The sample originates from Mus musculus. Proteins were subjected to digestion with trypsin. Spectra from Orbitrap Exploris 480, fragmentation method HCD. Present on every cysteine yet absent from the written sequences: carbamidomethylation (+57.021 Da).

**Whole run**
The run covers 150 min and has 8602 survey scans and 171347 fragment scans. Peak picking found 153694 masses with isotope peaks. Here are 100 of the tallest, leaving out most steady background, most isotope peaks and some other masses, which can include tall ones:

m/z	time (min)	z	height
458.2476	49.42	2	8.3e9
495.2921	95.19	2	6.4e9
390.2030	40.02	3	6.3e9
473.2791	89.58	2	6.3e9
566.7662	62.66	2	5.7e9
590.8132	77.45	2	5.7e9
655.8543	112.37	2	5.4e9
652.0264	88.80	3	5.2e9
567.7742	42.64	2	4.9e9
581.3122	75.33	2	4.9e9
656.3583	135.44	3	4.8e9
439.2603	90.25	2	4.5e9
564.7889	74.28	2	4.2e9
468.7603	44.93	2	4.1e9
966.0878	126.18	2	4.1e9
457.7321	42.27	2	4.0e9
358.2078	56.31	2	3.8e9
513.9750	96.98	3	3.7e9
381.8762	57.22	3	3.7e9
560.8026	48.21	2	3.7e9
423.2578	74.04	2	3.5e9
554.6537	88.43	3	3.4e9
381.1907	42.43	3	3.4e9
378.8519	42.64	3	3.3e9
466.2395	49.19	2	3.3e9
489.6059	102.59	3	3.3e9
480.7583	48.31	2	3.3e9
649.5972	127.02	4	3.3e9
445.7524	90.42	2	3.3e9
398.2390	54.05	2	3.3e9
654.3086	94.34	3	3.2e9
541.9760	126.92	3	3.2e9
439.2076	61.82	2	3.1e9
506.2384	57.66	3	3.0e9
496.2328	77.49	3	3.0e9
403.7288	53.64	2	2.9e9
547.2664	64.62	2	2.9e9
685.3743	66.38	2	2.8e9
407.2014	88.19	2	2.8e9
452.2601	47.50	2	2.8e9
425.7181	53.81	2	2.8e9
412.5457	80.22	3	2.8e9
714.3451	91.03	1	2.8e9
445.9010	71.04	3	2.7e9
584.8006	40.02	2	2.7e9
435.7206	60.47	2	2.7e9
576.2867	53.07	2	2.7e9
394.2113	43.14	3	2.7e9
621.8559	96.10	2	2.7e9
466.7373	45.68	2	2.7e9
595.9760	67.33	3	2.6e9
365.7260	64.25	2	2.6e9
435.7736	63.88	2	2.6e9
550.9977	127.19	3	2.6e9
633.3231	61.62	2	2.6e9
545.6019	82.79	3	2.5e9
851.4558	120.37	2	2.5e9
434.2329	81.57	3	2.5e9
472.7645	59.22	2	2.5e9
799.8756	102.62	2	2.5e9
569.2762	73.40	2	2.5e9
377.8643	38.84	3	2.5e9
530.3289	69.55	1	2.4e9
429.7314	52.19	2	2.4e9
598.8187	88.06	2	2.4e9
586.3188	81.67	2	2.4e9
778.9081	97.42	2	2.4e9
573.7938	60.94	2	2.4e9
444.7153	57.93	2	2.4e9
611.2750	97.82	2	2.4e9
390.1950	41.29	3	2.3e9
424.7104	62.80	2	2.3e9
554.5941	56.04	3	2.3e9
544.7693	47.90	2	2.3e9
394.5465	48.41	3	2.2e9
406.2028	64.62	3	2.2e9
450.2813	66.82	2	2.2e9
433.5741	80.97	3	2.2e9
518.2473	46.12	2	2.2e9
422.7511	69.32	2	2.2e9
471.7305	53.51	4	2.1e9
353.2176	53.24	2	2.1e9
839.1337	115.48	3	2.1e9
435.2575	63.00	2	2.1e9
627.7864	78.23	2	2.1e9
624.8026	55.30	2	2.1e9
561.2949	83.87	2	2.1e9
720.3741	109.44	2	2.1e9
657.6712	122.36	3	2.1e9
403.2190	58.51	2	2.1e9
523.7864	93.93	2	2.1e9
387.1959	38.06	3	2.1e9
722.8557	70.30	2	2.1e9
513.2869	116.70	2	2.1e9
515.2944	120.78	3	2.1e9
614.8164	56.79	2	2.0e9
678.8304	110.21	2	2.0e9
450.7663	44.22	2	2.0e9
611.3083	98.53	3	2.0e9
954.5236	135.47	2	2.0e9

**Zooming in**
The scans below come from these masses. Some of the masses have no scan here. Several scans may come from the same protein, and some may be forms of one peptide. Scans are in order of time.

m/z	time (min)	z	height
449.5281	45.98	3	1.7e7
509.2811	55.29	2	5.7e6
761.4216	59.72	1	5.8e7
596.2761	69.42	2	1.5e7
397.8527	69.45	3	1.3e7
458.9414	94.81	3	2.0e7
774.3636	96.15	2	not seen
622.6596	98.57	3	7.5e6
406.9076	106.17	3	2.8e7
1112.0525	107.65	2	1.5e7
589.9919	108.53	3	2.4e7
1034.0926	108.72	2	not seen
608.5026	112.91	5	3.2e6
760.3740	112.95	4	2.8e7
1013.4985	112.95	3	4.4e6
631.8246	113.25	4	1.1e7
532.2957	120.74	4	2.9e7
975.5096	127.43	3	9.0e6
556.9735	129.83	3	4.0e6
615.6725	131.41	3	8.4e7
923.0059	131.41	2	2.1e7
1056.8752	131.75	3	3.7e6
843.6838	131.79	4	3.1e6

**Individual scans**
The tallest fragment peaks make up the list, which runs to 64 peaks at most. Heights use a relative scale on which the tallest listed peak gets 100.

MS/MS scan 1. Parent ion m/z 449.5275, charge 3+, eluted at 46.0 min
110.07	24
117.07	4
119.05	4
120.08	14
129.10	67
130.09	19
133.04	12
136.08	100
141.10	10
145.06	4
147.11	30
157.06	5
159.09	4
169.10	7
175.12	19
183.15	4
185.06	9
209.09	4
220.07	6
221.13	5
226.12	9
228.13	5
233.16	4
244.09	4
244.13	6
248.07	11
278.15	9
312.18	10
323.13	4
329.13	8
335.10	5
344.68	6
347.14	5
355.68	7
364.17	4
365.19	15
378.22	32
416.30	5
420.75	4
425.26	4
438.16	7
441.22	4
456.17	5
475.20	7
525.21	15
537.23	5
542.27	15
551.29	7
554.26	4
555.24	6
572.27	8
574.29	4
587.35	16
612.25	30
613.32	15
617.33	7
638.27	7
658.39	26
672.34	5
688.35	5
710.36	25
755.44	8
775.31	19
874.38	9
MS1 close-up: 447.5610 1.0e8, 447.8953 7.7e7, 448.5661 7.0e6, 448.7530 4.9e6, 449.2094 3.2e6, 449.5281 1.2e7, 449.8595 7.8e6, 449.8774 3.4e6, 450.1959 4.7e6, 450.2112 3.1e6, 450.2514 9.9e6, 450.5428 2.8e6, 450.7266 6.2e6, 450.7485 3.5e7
Ions assigned: y1 = 147.11, y2 = 278.15, y3 = 365.19, y4 = 525.21, y5 = 612.25, y6 = 775.31, y7 = 874.38, b5 = 572.27, y1-H2O = 129.10, y1-NH3 = 130.09, b4-NH3 = 456.17, b5-H2O = 554.26, b5-NH3 = 555.24, internal SCS = 335.10, immonium C(cam) = 133.04, immonium Y = 136.08
Leading candidate: DNDKVYSCSMK (very high, 99%)

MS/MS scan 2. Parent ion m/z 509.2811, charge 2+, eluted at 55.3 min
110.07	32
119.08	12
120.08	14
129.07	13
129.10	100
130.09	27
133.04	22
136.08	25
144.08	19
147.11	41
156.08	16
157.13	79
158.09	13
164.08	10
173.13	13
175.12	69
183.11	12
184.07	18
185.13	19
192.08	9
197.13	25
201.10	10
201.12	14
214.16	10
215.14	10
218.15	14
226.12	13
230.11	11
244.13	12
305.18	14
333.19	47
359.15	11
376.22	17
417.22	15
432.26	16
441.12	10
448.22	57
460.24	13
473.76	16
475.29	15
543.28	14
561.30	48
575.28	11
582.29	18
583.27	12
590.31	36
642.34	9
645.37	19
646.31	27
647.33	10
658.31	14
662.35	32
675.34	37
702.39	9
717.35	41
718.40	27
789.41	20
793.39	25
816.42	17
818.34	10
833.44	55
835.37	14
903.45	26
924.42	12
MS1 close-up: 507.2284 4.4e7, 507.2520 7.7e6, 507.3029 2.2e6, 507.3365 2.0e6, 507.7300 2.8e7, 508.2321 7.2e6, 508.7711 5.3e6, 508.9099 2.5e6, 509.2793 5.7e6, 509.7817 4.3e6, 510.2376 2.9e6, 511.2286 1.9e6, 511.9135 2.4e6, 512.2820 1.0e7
Ions assigned: y1 = 147.11, y2 = 218.15, y3 = 305.18, y4 = 376.22, y5 = 475.29, y6 = 590.31, y8 = 833.44, y8^2+ = 417.22, y9^2+ = 473.76, b2 = 185.13, b6 = 642.34, y1-H2O = 129.10, y1-NH3 = 130.09, y2-NH3 = 201.12, a2 = 157.13, internal ASA = 230.11, internal DKD = 359.15
Leading candidate: ALDKDVASAK (very high, 99%)

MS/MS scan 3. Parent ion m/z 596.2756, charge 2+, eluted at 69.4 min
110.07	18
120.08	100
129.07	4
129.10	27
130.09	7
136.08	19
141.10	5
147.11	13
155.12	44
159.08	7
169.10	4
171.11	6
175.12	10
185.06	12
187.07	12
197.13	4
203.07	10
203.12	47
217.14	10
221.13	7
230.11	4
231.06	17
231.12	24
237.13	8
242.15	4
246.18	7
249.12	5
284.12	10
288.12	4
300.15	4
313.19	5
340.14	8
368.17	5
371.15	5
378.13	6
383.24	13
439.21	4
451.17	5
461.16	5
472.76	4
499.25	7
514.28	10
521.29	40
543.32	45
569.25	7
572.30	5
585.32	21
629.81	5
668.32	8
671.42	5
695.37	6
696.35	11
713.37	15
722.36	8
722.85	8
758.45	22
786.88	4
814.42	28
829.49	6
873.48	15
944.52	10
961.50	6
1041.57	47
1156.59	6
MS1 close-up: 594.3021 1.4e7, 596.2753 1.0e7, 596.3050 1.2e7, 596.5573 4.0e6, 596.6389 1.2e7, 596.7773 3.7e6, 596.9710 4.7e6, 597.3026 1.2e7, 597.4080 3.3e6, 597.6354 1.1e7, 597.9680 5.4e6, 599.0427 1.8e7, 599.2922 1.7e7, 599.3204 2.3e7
Ions assigned: y1 = 147.11, y2 = 246.18, y3 = 383.24, y4 = 514.28, y5 = 585.32, y6 = 713.37, y7 = 814.42, y8 = 961.50, b2 = 231.06, b3 = 378.13, y1-H2O = 129.10, y1-NH3 = 130.09, y6-NH3 = 696.35, b4-H2O = 461.16, a2 = 203.07, internal AMH = 340.14, internal MHV = 368.17, internal AMHV = 439.21, immonium H = 110.07, immonium F = 120.08
Leading candidate: DDFTQAMHVK (very high, 99%)

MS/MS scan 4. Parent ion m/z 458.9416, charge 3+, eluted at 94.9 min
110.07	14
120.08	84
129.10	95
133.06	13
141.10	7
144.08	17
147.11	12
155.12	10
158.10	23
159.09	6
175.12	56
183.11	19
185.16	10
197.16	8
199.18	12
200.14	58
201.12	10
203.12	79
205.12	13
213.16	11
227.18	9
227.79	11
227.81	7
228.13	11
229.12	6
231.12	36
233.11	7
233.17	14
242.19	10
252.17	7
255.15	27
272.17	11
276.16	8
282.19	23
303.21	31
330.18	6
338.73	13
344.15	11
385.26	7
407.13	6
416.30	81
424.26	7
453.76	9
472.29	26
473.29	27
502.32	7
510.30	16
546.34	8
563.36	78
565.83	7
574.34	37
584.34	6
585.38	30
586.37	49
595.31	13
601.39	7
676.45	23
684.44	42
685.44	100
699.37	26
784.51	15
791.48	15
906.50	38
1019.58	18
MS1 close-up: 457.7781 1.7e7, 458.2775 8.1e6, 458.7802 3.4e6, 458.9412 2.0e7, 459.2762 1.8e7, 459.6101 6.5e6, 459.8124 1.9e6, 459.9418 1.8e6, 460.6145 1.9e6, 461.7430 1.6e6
Ions assigned: y1 = 175.12, y2 = 303.21, y3 = 416.30, y4 = 563.36, y4^2+ = 282.19, y5 = 676.45, y5^2+ = 338.73, y6 = 791.48, y7 = 906.50, y7^2+ = 453.76, y8^2+ = 510.30, y9^2+ = 574.34, b2 = 228.13, b5 = 584.34, b6 = 699.37, y4-NH3 = 546.34, y9-NH3^2+ = 565.83, a2 = 200.14, internal LD-CO = 201.12, internal LD = 229.12, internal LK = 242.19, internal LDD = 344.15, immonium F = 120.08
Leading candidate: NLKLDDLFLKR (very high, 99%)
Looks chimeric with: MVVLSLPR, 2+, precursor 457.78. Ions: b2 = 231.12, y2 = 272.17, b3 = 330.18, y3 = 385.26, y4 = 472.29, y6 = 684.44

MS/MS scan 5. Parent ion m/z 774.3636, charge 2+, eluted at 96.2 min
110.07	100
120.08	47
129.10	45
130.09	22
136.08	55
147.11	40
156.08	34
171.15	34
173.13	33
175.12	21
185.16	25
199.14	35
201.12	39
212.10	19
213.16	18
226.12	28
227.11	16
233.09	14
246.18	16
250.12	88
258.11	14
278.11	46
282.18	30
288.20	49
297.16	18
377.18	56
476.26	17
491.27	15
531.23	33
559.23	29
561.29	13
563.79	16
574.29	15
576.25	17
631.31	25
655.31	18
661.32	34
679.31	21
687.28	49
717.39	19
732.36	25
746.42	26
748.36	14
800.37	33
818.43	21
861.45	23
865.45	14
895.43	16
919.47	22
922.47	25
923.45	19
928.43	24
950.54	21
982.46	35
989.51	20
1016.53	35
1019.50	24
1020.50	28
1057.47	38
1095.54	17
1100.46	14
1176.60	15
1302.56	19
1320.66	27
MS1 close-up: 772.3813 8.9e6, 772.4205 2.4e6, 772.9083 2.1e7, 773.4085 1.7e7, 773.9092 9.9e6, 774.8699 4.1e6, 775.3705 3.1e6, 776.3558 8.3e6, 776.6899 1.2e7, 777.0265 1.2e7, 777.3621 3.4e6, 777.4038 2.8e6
Ions assigned: y1 = 147.11, y2 = 246.18, y4 = 491.27, y6 = 748.36, y7 = 861.45, y8 = 989.51, y9^2+ = 563.79, b4 = 559.23, b5 = 687.28, b6 = 800.37, b7 = 928.43, b8 = 1057.47, b10 = 1302.56, y1-H2O = 129.10, y1-NH3 = 130.09, a4 = 531.23, immonium H = 110.07, immonium F = 120.08, immonium Y = 136.08
Leading candidate: [Gln->pyro-Glu]-QYFHQLQEMNVK (high, 90%)

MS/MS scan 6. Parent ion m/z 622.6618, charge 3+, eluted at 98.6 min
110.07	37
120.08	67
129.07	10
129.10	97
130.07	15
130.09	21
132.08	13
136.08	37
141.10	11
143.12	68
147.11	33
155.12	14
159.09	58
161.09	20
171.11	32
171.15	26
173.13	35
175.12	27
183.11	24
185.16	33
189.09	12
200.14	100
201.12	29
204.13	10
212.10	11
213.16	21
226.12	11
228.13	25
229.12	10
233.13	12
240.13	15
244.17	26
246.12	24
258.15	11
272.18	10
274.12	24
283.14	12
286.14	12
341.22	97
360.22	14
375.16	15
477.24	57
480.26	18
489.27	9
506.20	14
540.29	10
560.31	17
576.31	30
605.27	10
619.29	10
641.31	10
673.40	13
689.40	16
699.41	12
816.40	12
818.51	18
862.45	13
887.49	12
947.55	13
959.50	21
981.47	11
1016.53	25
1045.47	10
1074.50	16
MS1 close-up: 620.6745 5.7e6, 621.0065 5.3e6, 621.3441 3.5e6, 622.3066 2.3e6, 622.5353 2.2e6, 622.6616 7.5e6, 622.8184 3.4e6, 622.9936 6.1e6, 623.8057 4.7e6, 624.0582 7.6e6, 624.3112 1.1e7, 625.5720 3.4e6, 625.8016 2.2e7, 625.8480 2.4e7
Ions assigned: y1 = 147.11, y7 = 818.51, y8 = 947.55, b2 = 189.09, y1-H2O = 129.10, y1-NH3 = 130.09, a2 = 161.09
Leading candidate: TSQVTSSDLESTLEKLK (high, 90%)

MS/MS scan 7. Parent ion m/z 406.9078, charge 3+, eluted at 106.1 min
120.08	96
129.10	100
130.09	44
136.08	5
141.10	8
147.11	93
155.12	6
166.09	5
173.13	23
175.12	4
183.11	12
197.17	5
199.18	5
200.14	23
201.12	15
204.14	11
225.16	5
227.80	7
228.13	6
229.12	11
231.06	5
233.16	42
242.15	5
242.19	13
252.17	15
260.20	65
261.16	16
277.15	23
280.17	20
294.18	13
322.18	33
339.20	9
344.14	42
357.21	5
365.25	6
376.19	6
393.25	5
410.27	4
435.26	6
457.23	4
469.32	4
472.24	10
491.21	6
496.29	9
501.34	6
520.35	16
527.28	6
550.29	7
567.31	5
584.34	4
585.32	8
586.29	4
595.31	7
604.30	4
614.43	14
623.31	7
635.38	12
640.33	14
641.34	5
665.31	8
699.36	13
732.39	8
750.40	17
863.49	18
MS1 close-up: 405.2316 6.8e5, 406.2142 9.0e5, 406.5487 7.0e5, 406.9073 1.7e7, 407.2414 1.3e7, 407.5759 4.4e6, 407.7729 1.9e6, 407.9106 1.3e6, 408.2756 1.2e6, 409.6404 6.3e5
Relative to scan 4, this peptide measures about 156.10 Da lighter. Recurring here: scan 4's b2, b5 and b6. Moved by the same mass, divided by the ion's charge: that scan's y2 to 147.11 (y1 here), y3 to 260.20 (y2 here), y4^2+ to 204.14 (y3^2+ here), y5 to 520.35 (y4 here), y6 to 635.38 (y5 here).
Ions assigned: y1 = 147.11, y2 = 260.20, y3^2+ = 204.14, y4 = 520.35, y5 = 635.38, y6 = 750.40, y7 = 863.49, y8^2+ = 496.29, b2 = 228.13, b4 = 469.32, b5 = 584.34, b6 = 699.36, y1-H2O = 129.10, y1-NH3 = 130.09, y2-H2O = 242.19, y6-H2O = 732.39, b3-NH3 = 339.20, b5-NH3 = 567.31, a2 = 200.14, internal LD-CO = 201.12, internal LD = 229.12, internal DD = 231.06, internal LF-CO = 233.16, internal LF = 261.16, internal LDD = 344.14, internal KLD = 357.21, internal DLF = 376.19, internal LDDL = 457.23, internal KLDD = 472.24, internal DDLF = 491.21, immonium F = 120.08
Leading candidate: NLKLDDLFLK (very high, 99%)

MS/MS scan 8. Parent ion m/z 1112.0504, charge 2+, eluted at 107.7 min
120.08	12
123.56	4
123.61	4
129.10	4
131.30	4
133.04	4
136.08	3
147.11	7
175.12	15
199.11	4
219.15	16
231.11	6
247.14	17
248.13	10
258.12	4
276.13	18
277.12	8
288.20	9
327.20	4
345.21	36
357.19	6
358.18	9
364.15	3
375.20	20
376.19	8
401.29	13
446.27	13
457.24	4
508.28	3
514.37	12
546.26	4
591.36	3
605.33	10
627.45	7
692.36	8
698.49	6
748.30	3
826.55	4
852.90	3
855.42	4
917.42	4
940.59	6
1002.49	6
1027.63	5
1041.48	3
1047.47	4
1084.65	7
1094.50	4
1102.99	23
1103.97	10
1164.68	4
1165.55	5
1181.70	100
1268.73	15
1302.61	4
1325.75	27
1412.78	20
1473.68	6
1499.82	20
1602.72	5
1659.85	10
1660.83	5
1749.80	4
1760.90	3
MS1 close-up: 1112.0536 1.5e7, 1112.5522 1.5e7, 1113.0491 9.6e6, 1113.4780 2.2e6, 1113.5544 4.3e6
Ions assigned: y1 = 175.12, y2 = 288.20, y3 = 401.29, y4 = 514.37, y5 = 627.45, y6 = 698.49, y7 = 826.55, y8 = 940.59, y9 = 1027.63, y10 = 1084.65, y11 = 1181.70, y11^2+ = 591.36, y12 = 1268.73, y13 = 1325.75, y14 = 1412.78, y15 = 1499.82, y16 = 1659.85, y17 = 1760.90, b2 = 247.14, b3 = 376.19, y11-NH3 = 1164.68, b3-H2O = 358.18, b5-H2O = 546.26, a2 = 219.15, internal FE = 277.12, internal FES = 364.15, immonium F = 120.08, immonium C(cam) = 133.04
Leading candidate: VFESTCSSGSPGSNQALLLLR (high, 90%)
Looks chimeric with: QFVVFEGNHYFYSPYPTK, 2+, precursor 1112.03. Ions: y1 = 147.11, b2 = 276.13, y3 = 345.21, b3 = 375.20, y4 = 508.28, y5 = 605.33, y6 = 692.36, y7 = 855.42, y8 = 1002.49, y9 = 1165.55, y10 = 1302.61, y12 = 1473.68, y13 = 1602.72, y14 = 1749.80

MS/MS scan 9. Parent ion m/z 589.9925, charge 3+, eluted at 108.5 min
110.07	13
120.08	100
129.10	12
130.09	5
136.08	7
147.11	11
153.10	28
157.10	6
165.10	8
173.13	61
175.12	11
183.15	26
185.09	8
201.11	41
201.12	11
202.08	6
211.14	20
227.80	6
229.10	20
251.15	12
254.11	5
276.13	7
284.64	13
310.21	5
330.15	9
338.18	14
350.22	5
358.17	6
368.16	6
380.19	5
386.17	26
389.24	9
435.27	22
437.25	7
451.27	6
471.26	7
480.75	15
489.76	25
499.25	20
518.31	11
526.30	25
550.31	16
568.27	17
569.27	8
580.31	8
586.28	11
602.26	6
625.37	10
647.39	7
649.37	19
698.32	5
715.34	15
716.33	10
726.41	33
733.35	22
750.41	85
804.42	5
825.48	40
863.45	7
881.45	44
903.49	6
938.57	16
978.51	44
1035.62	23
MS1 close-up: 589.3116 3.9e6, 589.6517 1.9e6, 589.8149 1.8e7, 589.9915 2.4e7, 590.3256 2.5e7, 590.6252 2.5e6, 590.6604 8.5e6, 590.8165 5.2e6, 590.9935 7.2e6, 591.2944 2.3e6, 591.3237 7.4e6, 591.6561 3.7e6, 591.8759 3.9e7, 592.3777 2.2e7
Ions assigned: y1 = 147.11, y3 = 389.24, y4 = 526.30, y5 = 625.37, y6 = 726.41, y7 = 825.48, y8 = 938.57, y9 = 1035.62, y9^2+ = 518.31, b2 = 185.09, b4 = 386.17, b5 = 499.25, b6 = 586.28, b7 = 733.35, y1-H2O = 129.10, y1-NH3 = 130.09, b3-H2O = 254.11, b4-H2O = 368.16, b6-H2O = 568.27, b7-H2O = 715.34, b7-NH3 = 716.33, a2 = 157.10, a4 = 358.17, a5 = 471.26, internal IS-CO = 173.13, internal PL-CO = 183.15, internal IS = 201.12, internal SN = 202.08, internal PL = 211.14, internal HL = 251.15, internal PLV = 310.21, internal TVH = 338.18, internal VHL = 350.22, internal HLE = 380.19, internal TVHL = 451.27, internal PLVTVH = 647.39, immonium H = 110.07, immonium F = 120.08
Leading candidate: PSSNISFPLVTVHLEK (very high, 99%)

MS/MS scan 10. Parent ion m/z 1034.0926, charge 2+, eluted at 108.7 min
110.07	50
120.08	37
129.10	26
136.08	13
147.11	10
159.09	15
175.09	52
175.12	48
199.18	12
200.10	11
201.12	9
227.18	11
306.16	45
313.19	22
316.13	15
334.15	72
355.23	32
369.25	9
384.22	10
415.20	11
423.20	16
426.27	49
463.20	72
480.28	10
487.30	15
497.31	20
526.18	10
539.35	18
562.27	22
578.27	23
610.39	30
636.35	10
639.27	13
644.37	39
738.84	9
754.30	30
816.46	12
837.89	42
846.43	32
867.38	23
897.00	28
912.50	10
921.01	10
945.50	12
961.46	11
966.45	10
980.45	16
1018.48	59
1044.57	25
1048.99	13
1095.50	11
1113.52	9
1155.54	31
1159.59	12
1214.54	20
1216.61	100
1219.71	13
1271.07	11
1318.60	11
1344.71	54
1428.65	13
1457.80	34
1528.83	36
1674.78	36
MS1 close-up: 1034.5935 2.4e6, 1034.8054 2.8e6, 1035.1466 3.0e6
Ions assigned: y1 = 175.12, y4 = 487.30, y7 = 816.46, y8 = 945.50, y9 = 1044.57, y10 = 1159.59, y11 = 1216.61, y12 = 1344.71, y13 = 1457.80, y14 = 1528.83, y17^2+ = 921.01, b2 = 227.18, b3 = 355.23, b4 = 426.27, b5 = 539.35, b6 = 610.39, y17-NH3^2+ = 912.50, a2 = 199.18, internal IQA = 313.19, internal ALAL = 369.25, internal QALA = 384.22
Leading candidate: LIQALALKGDVESIEAIQR (very high, 99%)
Looks chimeric with: FWEVISDEHGIDPTGTYHGDSDLQLDR, 3+, precursor 1034.80. Ions: b2 = 334.15, b3 = 463.20, b4 = 562.27, y5 = 644.37, y7 = 846.43, y8 = 961.46, y9 = 1018.48, y10 = 1155.54, y11 = 1318.60, b12 = 1428.65, y15 = 1674.78

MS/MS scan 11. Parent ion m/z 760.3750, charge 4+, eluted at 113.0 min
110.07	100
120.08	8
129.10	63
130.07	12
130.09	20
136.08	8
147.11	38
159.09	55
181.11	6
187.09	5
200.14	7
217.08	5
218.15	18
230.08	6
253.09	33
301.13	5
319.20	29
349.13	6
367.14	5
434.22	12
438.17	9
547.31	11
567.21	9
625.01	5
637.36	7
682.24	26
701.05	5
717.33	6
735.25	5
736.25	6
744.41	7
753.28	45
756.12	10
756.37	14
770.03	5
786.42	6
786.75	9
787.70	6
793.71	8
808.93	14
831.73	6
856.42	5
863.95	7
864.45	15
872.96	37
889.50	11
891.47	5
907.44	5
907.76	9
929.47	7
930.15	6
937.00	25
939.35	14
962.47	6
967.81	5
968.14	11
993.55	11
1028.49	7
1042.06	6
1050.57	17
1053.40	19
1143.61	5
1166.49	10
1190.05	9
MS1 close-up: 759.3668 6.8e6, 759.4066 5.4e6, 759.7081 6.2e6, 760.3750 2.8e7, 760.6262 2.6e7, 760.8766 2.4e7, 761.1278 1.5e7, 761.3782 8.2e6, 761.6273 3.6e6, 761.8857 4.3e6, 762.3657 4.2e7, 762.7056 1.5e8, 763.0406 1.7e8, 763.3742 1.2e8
Ions assigned: y1 = 147.11, y2 = 218.15, y3 = 319.20, y4 = 434.22, y5 = 547.31, y9 = 889.50, y12^2+ = 637.36, y14^2+ = 744.41, y15^2+ = 808.93, y16^2+ = 872.96, y17^2+ = 937.00, y17^3+ = 625.01, y18^2+ = 993.55, y19^2+ = 1050.57, y20^2+ = 1143.61, y21^3+ = 786.42, y25^3+ = 929.47, y26^3+ = 967.81, b2 = 253.09, b3 = 367.14, b4 = 438.17, b5 = 567.21, b6 = 682.24, b7 = 753.28, b8 = 939.35, b9 = 1053.40, b10 = 1166.49, b18^3+ = 717.33, b20^3+ = 770.03, b21^2+ = 1190.05, b21^3+ = 793.71, b24^3+ = 907.44, y1-H2O = 129.10, y1-NH3 = 130.09, y2-H2O = 200.14, y16-H2O^2+ = 863.95, y16-NH3^2+ = 864.45, y19-NH3^2+ = 1042.06, b3-H2O = 349.13, b7-NH3 = 736.25, precursor-NH3^4+ = 756.12, internal DT = 217.08, internal DN = 230.08, internal WN = 301.13, immonium H = 110.07, immonium W = 159.09, precursor-NH3^4+ isotope = 756.37, y21^3+ isotope = 786.75, y26^3+ isotope = 968.14
Leading candidate: HDNAEDAWNLKQEVDRLDASAILDTAK (very high, 99%)

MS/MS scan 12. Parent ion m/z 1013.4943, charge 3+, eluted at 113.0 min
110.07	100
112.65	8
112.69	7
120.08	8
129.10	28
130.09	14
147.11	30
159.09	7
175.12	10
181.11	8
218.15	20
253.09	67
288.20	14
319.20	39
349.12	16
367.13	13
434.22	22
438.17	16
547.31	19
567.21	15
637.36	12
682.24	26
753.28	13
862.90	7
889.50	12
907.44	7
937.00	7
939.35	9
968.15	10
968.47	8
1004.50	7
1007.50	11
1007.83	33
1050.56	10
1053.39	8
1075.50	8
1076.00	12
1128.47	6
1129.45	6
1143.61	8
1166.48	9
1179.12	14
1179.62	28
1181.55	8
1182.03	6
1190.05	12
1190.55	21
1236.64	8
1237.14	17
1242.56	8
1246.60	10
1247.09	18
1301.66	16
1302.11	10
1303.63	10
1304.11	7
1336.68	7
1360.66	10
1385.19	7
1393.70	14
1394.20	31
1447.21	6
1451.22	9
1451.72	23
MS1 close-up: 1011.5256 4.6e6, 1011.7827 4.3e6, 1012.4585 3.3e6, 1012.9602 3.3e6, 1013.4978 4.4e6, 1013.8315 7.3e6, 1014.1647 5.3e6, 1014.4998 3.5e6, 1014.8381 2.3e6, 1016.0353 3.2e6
The same neutral mass as scan 11, in a different charge state and at about the same time. The peaks in common include that scan's y3, y4, y5, y9, y12^2+, y17^2+, y19^2+ and y20^2+.
Ions assigned: y1 = 147.11, y2 = 218.15, y3 = 319.20, y4 = 434.22, y5 = 547.31, y9 = 889.50, y12^2+ = 637.36, y17^2+ = 937.00, y19^2+ = 1050.56, y20^2+ = 1143.61, y21^2+ = 1179.12, y22^2+ = 1236.64, y24^2+ = 1336.68, y25^2+ = 1393.70, y26^2+ = 1451.22, b2 = 253.09, b3 = 367.13, b4 = 438.17, b5 = 567.21, b6 = 682.24, b7 = 753.28, b8 = 939.35, b9 = 1053.39, b10 = 1166.48, b18^2+ = 1075.50, b21^2+ = 1190.05, b22^2+ = 1246.60, b24^2+ = 1360.66, y1-H2O = 129.10, y1-NH3 = 130.09, y25-NH3^2+ = 1385.19, b3-H2O = 349.12, b21-NH3^2+ = 1181.55, precursor-H2O^3+ = 1007.50, precursor-NH3^3+ = 1007.83, immonium H = 110.07, immonium W = 159.09, y21^2+ isotope = 1179.62, b21^2+ isotope = 1190.55, y22^2+ isotope = 1237.14, y25^2+ isotope = 1394.20, y26^2+ isotope = 1451.72
Leading candidate: HDNAEDAWNLKQEVDRLDASAILDTAK (very high, 99%)

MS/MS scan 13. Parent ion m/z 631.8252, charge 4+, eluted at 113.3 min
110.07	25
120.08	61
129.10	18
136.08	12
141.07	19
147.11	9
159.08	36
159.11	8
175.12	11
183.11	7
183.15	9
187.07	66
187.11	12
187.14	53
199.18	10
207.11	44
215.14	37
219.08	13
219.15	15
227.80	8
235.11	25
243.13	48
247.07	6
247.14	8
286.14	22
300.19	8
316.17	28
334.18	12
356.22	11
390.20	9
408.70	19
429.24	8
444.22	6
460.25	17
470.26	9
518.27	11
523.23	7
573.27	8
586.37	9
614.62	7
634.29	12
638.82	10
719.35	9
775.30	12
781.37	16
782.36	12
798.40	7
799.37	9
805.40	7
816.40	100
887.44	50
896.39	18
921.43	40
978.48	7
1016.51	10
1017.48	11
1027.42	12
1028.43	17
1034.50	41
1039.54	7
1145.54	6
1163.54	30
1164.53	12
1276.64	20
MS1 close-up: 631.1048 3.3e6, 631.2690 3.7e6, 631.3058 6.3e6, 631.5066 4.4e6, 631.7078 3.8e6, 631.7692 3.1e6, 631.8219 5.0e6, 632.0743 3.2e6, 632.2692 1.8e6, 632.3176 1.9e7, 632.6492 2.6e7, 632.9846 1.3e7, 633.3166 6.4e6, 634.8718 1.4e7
Ions assigned: y1 = 147.11, y15^2+ = 921.43, y15^3+ = 614.62, y17^2+ = 1034.50, b2 = 215.14, y1-H2O = 129.10, y13-H2O^2+ = 799.37, a2 = 187.14, immonium Y = 136.08
Leading candidate: TLLELIPELRDNDKVYSCSMK (high, 90%)
Looks chimeric with: GEVFSVLEFAPSNHSFK, 3+, precursor 632.31. Ions: b2 = 187.07, b3 = 286.14, y4 = 518.27, y6 = 719.35, y7 = 816.40, y8 = 887.44, y10 = 1163.54

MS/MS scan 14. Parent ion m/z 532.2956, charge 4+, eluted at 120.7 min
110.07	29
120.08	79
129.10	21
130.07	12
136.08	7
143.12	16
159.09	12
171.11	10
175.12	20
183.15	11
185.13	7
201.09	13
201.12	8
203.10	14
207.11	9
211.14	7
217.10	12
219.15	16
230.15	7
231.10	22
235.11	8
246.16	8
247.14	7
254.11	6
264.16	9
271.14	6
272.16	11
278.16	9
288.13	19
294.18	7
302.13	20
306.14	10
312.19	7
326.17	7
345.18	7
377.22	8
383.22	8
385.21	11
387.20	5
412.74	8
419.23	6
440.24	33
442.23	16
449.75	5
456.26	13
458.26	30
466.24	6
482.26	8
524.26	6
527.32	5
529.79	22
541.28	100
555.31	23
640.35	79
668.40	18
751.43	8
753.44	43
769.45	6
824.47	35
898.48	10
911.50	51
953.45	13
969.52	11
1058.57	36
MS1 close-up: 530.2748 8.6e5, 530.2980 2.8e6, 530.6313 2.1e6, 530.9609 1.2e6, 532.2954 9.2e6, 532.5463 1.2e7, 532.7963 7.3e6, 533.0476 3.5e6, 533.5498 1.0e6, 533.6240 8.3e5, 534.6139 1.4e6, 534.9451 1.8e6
Ions assigned: y1 = 175.12, y2 = 246.16, y3 = 383.22, y4 = 440.24, y5 = 541.28, y5^2+ = 271.14, y6 = 640.35, y7 = 753.44, y7^2+ = 377.22, y8 = 824.47, y8^2+ = 412.74, y9 = 911.50, y9^2+ = 456.26, y10 = 1058.57, y10^2+ = 529.79, b2 = 230.15, b3 = 345.18, b4 = 458.26, b5 = 555.31, b5^2+ = 278.16, b6 = 668.40, b7 = 769.45, b8 = 898.48, b8^2+ = 449.75, b9 = 969.52, y5-NH3 = 524.26, b7-H2O = 751.43, internal AV-CO = 143.12, internal AV = 171.11, internal LP-CO = 183.15, internal AL = 185.13, internal EA = 201.09, internal VT = 201.12, internal TE-CO = 203.10, internal FS-CO = 207.11, internal LP = 211.14, internal FS-H2O = 217.10, internal VF-CO = 219.15, internal TE = 231.10, internal FS = 235.11, internal VF = 247.14, internal SAL = 272.16, internal FSA-H2O = 288.13, internal PIT-H2O = 294.18, internal TEA = 302.13, internal FSA = 306.14, internal PIT = 312.19, internal DLP = 326.17, internal FSAL = 419.23, immonium H = 110.07, immonium F = 120.08
Leading candidate: TKDLPITEAVFSALVTGHAR (very high, 99%)

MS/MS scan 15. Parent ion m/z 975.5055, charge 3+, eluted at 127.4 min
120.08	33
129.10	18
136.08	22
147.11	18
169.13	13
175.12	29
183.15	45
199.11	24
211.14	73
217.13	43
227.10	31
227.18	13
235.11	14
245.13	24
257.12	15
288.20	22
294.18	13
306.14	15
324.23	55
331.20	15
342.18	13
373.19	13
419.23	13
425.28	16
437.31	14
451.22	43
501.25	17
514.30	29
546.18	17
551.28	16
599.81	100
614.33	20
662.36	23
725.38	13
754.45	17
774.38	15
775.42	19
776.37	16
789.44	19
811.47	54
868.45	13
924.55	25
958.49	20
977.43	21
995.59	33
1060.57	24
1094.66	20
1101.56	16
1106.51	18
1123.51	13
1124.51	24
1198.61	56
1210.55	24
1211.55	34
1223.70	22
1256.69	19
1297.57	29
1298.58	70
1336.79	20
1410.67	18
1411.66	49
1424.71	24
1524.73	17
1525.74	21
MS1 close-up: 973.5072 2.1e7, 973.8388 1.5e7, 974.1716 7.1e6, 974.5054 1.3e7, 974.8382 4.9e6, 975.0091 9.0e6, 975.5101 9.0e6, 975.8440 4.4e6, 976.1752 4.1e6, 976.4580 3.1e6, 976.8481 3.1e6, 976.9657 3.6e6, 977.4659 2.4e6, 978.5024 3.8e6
Ions assigned: y1 = 147.11, y9 = 1101.56, y9^2+ = 551.28, y10 = 1198.61, y10^2+ = 599.81, y12 = 1424.71, b2 = 235.11, b3 = 306.14, b4 = 419.23, b10 = 1060.57, b12 = 1256.69, y1-H2O = 129.10, b5-H2O = 514.30, internal PVP = 294.18, internal PFP = 342.18, immonium F = 120.08, immonium Y = 136.08
Leading candidate: YAALLKDVGEPVPFPEPPESFAFYIK (high, 90%)

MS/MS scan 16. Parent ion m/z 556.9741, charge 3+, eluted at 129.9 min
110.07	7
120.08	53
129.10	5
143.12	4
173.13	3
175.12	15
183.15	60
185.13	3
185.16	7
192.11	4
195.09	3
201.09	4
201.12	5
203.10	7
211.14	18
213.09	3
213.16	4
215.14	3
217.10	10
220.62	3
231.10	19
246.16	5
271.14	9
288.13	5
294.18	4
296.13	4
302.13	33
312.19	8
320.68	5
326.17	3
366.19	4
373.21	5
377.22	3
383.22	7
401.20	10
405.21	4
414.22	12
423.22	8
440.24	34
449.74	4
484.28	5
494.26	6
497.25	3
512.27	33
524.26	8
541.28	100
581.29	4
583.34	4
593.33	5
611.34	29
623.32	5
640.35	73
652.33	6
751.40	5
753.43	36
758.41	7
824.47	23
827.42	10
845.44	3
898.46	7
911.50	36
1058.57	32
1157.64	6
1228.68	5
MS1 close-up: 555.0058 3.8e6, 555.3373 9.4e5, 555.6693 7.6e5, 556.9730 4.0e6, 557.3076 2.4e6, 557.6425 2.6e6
Relative to scan 14, the neutral mass is about 457.25 Da lighter. Recurring here: scan 14's y5, y5^2+, y6, y7, y7^2+, y8, y9 and y10. Moved by the same mass: that scan's b6 to 211.14 (b2 here), b7 to 312.19 (b3 here), b9 to 512.27 (b5 here).
Ions assigned: y1 = 175.12, y2 = 246.16, y3 = 383.22, y3^2+ = 192.11, y4 = 440.24, y4^2+ = 220.62, y5 = 541.28, y5^2+ = 271.14, y6 = 640.35, y6^2+ = 320.68, y7 = 753.43, y7^2+ = 377.22, y8 = 824.47, y9 = 911.50, y10 = 1058.57, y11 = 1157.64, y12 = 1228.68, b2 = 211.14, b3 = 312.19, b5 = 512.27, b6 = 611.34, b7 = 758.41, b8 = 845.44, y3-NH3 = 366.19, y5-NH3 = 524.26, y6-NH3 = 623.32, b3-H2O = 294.18, b4-H2O = 423.22, b5-H2O = 494.26, b6-H2O = 593.33, b8-H2O = 827.42, b9-H2O = 898.46, a2 = 183.15, a5 = 484.28, a6 = 583.34, internal VT-CO = 173.13, internal AL = 185.13, internal LV-CO = 185.16, internal GH = 195.09, internal EA = 201.09, internal VT = 201.12, internal TE-CO = 203.10, internal TE-H2O = 213.09, internal LV = 213.16, internal IT = 215.14, internal TE = 231.10, internal TEA = 302.13, internal TEAV = 401.20, internal AVFS = 405.21, immonium H = 110.07, immonium F = 120.08
Leading candidate: PITEAVFSALVTGHAR (very high, 99%)

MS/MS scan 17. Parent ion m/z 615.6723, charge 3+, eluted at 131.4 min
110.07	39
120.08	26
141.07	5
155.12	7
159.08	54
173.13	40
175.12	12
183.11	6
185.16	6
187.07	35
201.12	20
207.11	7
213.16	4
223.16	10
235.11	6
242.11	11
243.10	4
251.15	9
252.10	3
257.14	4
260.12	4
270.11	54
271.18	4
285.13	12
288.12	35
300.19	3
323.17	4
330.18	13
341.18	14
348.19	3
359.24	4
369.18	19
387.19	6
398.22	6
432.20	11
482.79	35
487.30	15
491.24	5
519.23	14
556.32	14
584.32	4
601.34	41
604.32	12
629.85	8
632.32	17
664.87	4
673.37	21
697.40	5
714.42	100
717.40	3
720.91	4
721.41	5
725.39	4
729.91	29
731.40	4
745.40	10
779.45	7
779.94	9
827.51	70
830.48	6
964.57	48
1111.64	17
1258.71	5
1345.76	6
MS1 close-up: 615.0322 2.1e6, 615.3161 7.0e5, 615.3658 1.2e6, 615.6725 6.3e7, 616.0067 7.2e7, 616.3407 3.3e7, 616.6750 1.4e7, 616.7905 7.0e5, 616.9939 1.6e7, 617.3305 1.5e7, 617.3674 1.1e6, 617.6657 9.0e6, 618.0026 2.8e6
Ions assigned: y1 = 175.12, y3 = 359.24, y5 = 487.30, y6 = 601.34, y7 = 714.42, y8 = 827.51, y9 = 964.57, y9^2+ = 482.79, y10 = 1111.64, y10^2+ = 556.32, y11 = 1258.71, y11^2+ = 629.85, y12^2+ = 673.37, y13^2+ = 729.91, y14^2+ = 779.45, b2 = 187.07, b3 = 288.12, b4 = 387.19, y2-NH3 = 271.18, y6-NH3 = 584.32, y7-NH3 = 697.40, y13-H2O^2+ = 720.91, y13-NH3^2+ = 721.41, b3-H2O = 270.11, b4-H2O = 369.18, a2 = 159.08, a3 = 260.12, internal TV-CO = 173.13, internal TV-H2O = 183.11, internal VL-CO = 185.16, internal TV = 201.12, internal SF-CO = 207.11, internal VL = 213.16, internal HI-CO = 223.16, internal SF = 235.11, internal HI = 251.15, internal FH-CO = 257.14, internal FH = 285.13, internal VLS = 300.19, internal LSF-H2O = 330.18, internal LSF = 348.19, internal FHI = 398.22, internal FFH = 432.20, internal SFFH = 519.23, immonium H = 110.07, immonium F = 120.08, y14^2+ isotope = 779.94
Leading candidate: DATVLSFFHILNGAALR (very high, 99%)

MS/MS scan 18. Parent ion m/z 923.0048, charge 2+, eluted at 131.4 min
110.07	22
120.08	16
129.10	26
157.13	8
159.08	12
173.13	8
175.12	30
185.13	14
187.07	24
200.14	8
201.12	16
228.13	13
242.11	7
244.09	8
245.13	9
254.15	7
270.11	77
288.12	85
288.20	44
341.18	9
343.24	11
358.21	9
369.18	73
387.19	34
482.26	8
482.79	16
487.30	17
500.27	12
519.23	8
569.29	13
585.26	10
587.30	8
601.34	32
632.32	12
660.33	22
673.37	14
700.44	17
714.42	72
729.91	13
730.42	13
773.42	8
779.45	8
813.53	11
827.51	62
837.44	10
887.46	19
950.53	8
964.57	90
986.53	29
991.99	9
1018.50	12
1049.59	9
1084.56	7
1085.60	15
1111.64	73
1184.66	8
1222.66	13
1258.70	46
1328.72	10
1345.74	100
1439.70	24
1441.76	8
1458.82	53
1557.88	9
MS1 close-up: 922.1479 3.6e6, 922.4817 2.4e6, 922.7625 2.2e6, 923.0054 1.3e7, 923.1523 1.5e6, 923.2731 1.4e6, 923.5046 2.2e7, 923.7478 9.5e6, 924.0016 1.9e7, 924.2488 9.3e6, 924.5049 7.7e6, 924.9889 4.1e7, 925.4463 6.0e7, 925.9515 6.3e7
The same neutral mass as scan 17, at another charge and at about the same time. Recurring here: that scan's y8, y9, y9^2+, y10, y11, y12^2+, y13^2+ and y14^2+.
Ions assigned: y1 = 175.12, y2 = 288.20, y5 = 487.30, y6 = 601.34, y7 = 714.42, y8 = 827.51, y9 = 964.57, y9^2+ = 482.79, y10 = 1111.64, y11 = 1258.70, y12 = 1345.74, y12^2+ = 673.37, y13 = 1458.82, y13^2+ = 729.91, y14 = 1557.88, y14^2+ = 779.45, b2 = 187.07, b3 = 288.12, b4 = 387.19, b5 = 500.27, b6 = 587.30, b9 = 1018.50, b3-H2O = 270.11, b4-H2O = 369.18, b5-H2O = 482.26, b6-H2O = 569.29, a2 = 159.08, internal AL-CO = 157.13, internal TV-CO = 173.13, internal AL = 185.13, internal LN-CO = 200.14, internal TV = 201.12, internal LN = 228.13, internal SFFH = 519.23, immonium H = 110.07, immonium F = 120.08, y13^2+ isotope = 730.42
Leading candidate: DATVLSFFHILNGAALR (very high, 99%)
Looks chimeric with: KLTPFIIQENLNLALNSASAIGCHVVNIGAEDLR, 4+, precursor 923.50. Ions: b3 = 343.24, y6 = 660.33, b6 = 700.44, y7 = 773.42, y8 = 887.46, y9 = 986.53, y10 = 1085.60, b10 = 1184.66, y11 = 1222.66, y13 = 1439.70

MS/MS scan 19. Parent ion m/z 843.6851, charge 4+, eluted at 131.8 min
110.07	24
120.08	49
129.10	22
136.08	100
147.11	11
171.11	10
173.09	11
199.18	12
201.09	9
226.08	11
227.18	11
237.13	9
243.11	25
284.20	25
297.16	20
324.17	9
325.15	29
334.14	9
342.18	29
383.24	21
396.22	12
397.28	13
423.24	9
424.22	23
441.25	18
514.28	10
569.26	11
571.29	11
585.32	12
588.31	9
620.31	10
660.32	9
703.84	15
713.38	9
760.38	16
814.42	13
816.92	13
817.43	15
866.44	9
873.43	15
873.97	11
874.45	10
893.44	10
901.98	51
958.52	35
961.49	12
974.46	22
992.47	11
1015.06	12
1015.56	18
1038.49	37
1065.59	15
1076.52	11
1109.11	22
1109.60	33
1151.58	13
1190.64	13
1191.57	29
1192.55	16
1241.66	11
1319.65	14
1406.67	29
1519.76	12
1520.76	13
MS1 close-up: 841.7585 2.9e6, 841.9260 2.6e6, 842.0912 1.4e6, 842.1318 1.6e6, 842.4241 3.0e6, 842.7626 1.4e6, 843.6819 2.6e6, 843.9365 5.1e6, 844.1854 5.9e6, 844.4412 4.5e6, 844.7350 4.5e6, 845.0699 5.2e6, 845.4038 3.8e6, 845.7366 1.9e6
Relative to scan 3, this peptide measures about 2180.17 Da heavier. Shared peaks include scan 3's y1, y3, y4, y5, y6, y7 and y8.
Ions assigned: y1 = 147.11, y3 = 383.24, y4 = 514.28, y5 = 585.32, y6 = 713.38, y7 = 814.42, y8 = 961.49, y9 = 1076.52, y11 = 1319.65, y11^2+ = 660.32, y12 = 1406.67, y12^2+ = 703.84, y13 = 1519.76, y13^2+ = 760.38, y14^2+ = 816.92, y16^2+ = 901.98, y17^2+ = 958.52, y18^2+ = 1015.06, y19^2+ = 1065.59, y20^2+ = 1109.11, y21^2+ = 1190.64, b2 = 243.11, b3 = 342.18, b4 = 441.25, b5 = 588.31, b9 = 992.47, y1-H2O = 129.10, b2-NH3 = 226.08, b3-H2O = 324.17, b3-NH3 = 325.15, b4-H2O = 423.24, b4-NH3 = 424.22, b5-NH3 = 571.29, b9-H2O = 974.46, internal IG = 171.11, internal LI-CO = 199.18, internal LI = 227.18, internal LIG = 284.20, internal LIGL = 397.28, immonium H = 110.07, immonium F = 120.08, immonium Y = 136.08, y14^2+ isotope = 817.43, y18^2+ isotope = 1015.56, y20^2+ isotope = 1109.60, y13 isotope = 1520.76
Leading candidate: QNVVFSSETYSTLIGLLLSKDDFTQAMHVK (very high, 99%)

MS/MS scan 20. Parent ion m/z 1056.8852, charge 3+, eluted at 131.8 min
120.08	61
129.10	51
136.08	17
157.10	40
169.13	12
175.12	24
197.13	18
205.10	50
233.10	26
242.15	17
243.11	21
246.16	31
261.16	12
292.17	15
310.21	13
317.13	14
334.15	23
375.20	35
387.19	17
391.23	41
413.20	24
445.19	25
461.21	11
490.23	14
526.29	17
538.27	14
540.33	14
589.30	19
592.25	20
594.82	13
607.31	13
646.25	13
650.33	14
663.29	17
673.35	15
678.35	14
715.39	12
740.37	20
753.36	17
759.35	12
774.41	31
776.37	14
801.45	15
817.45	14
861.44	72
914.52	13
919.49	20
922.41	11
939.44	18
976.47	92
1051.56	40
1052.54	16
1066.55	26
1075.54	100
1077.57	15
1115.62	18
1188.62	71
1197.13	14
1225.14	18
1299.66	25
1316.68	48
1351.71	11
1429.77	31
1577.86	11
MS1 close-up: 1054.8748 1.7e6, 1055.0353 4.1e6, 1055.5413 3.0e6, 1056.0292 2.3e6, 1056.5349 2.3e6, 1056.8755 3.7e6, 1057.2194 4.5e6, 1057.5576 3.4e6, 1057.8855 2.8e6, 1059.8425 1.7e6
Ions assigned: y1 = 175.12, y2 = 246.16, y3 = 375.20, y4 = 490.23, y5 = 589.30, y7 = 774.41, y8 = 861.44, y9 = 976.47, y10 = 1075.54, y10^2+ = 538.27, y11 = 1188.62, y11^2+ = 594.82, y12 = 1316.68, y13 = 1429.77, y13^2+ = 715.39, y19^2+ = 1051.56, y20^2+ = 1115.62, y21^2+ = 1197.13, b3 = 317.13, b4 = 445.19, b5 = 592.25, b6 = 663.29, b7 = 776.37, b8 = 939.44, b13^2+ = 740.37, y12-NH3 = 1299.66, y12-NH3^2+ = 650.33, b7-NH3 = 759.35, b8-NH3 = 922.41, internal PV-CO = 169.13, internal PV = 197.13, internal LQ = 242.15, internal NQ = 243.11, internal LF = 261.16, internal YK = 292.17, internal PVTD = 413.20, internal PVTDL = 526.29, internal PVTDLF = 673.35, immonium F = 120.08, immonium Y = 136.08
Leading candidate: MANQFALYKPVTDLFLQLVDSGKVDEAR (very high, 99%)

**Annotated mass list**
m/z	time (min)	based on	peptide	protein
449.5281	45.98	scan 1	DNDKVYSCSMK	Lrpprc
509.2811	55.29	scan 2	ALDKDVASAK	Lrpprc
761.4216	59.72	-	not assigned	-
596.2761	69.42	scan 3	DDFTQAMHVK	Lrpprc
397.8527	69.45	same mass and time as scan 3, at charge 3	DDFTQAMHVK	Lrpprc
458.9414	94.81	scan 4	NLKLDDLFLKR	Lrpprc
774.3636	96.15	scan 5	[Gln->pyro-Glu]-QYFHQLQEMNVK	Lrpprc
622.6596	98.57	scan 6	TSQVTSSDLESTLEKLK	Lrpprc
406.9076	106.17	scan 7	NLKLDDLFLK	Lrpprc
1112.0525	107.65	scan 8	VFESTCSSGSPGSNQALLLLR	Lrpprc
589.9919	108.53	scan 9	PSSNISFPLVTVHLEK	Lrpprc
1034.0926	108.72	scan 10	LIQALALKGDVESIEAIQR	Lrpprc
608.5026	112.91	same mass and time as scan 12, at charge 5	HDNAEDAWNLKQEVDRLDASAILDTAK	Lrpprc
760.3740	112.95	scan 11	HDNAEDAWNLKQEVDRLDASAILDTAK	Lrpprc
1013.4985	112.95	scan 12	HDNAEDAWNLKQEVDRLDASAILDTAK	Lrpprc
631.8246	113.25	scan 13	TLLELIPELRDNDKVYSCSMK	Lrpprc
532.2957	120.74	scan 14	TKDLPITEAVFSALVTGHAR	Lrpprc
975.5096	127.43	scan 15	YAALLKDVGEPVPFPEPPESFAFYIK	Lrpprc
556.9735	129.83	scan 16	PITEAVFSALVTGHAR	Lrpprc
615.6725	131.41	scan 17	DATVLSFFHILNGAALR	Lrpprc
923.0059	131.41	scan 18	DATVLSFFHILNGAALR	Lrpprc
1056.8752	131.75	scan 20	MANQFALYKPVTDLFLQLVDSGKVDEAR	Lrpprc
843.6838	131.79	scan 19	QNVVFSSETYSTLIGLLLSKDDFTQAMHVK	Lrpprc

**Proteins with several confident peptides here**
- Scans 1, 2, 3, 4, 5, 6, 7, 8, 9, 10, 11, 12, 13, 14, 15, 16, 17, 18, 19 and 20: 18 peptides of Leucine-rich PPR motif-containing protein, mitochondrial (Lrpprc, Q6PB66). These scans cover residues 107-127, 224-243, 605-616, 655-671, 723-749, 782-798, 819-834, 1060-1089, 1144-1162, 1242-1269, 1304-1324, 1327-1336 and 1346-1382 of its 1392 residues.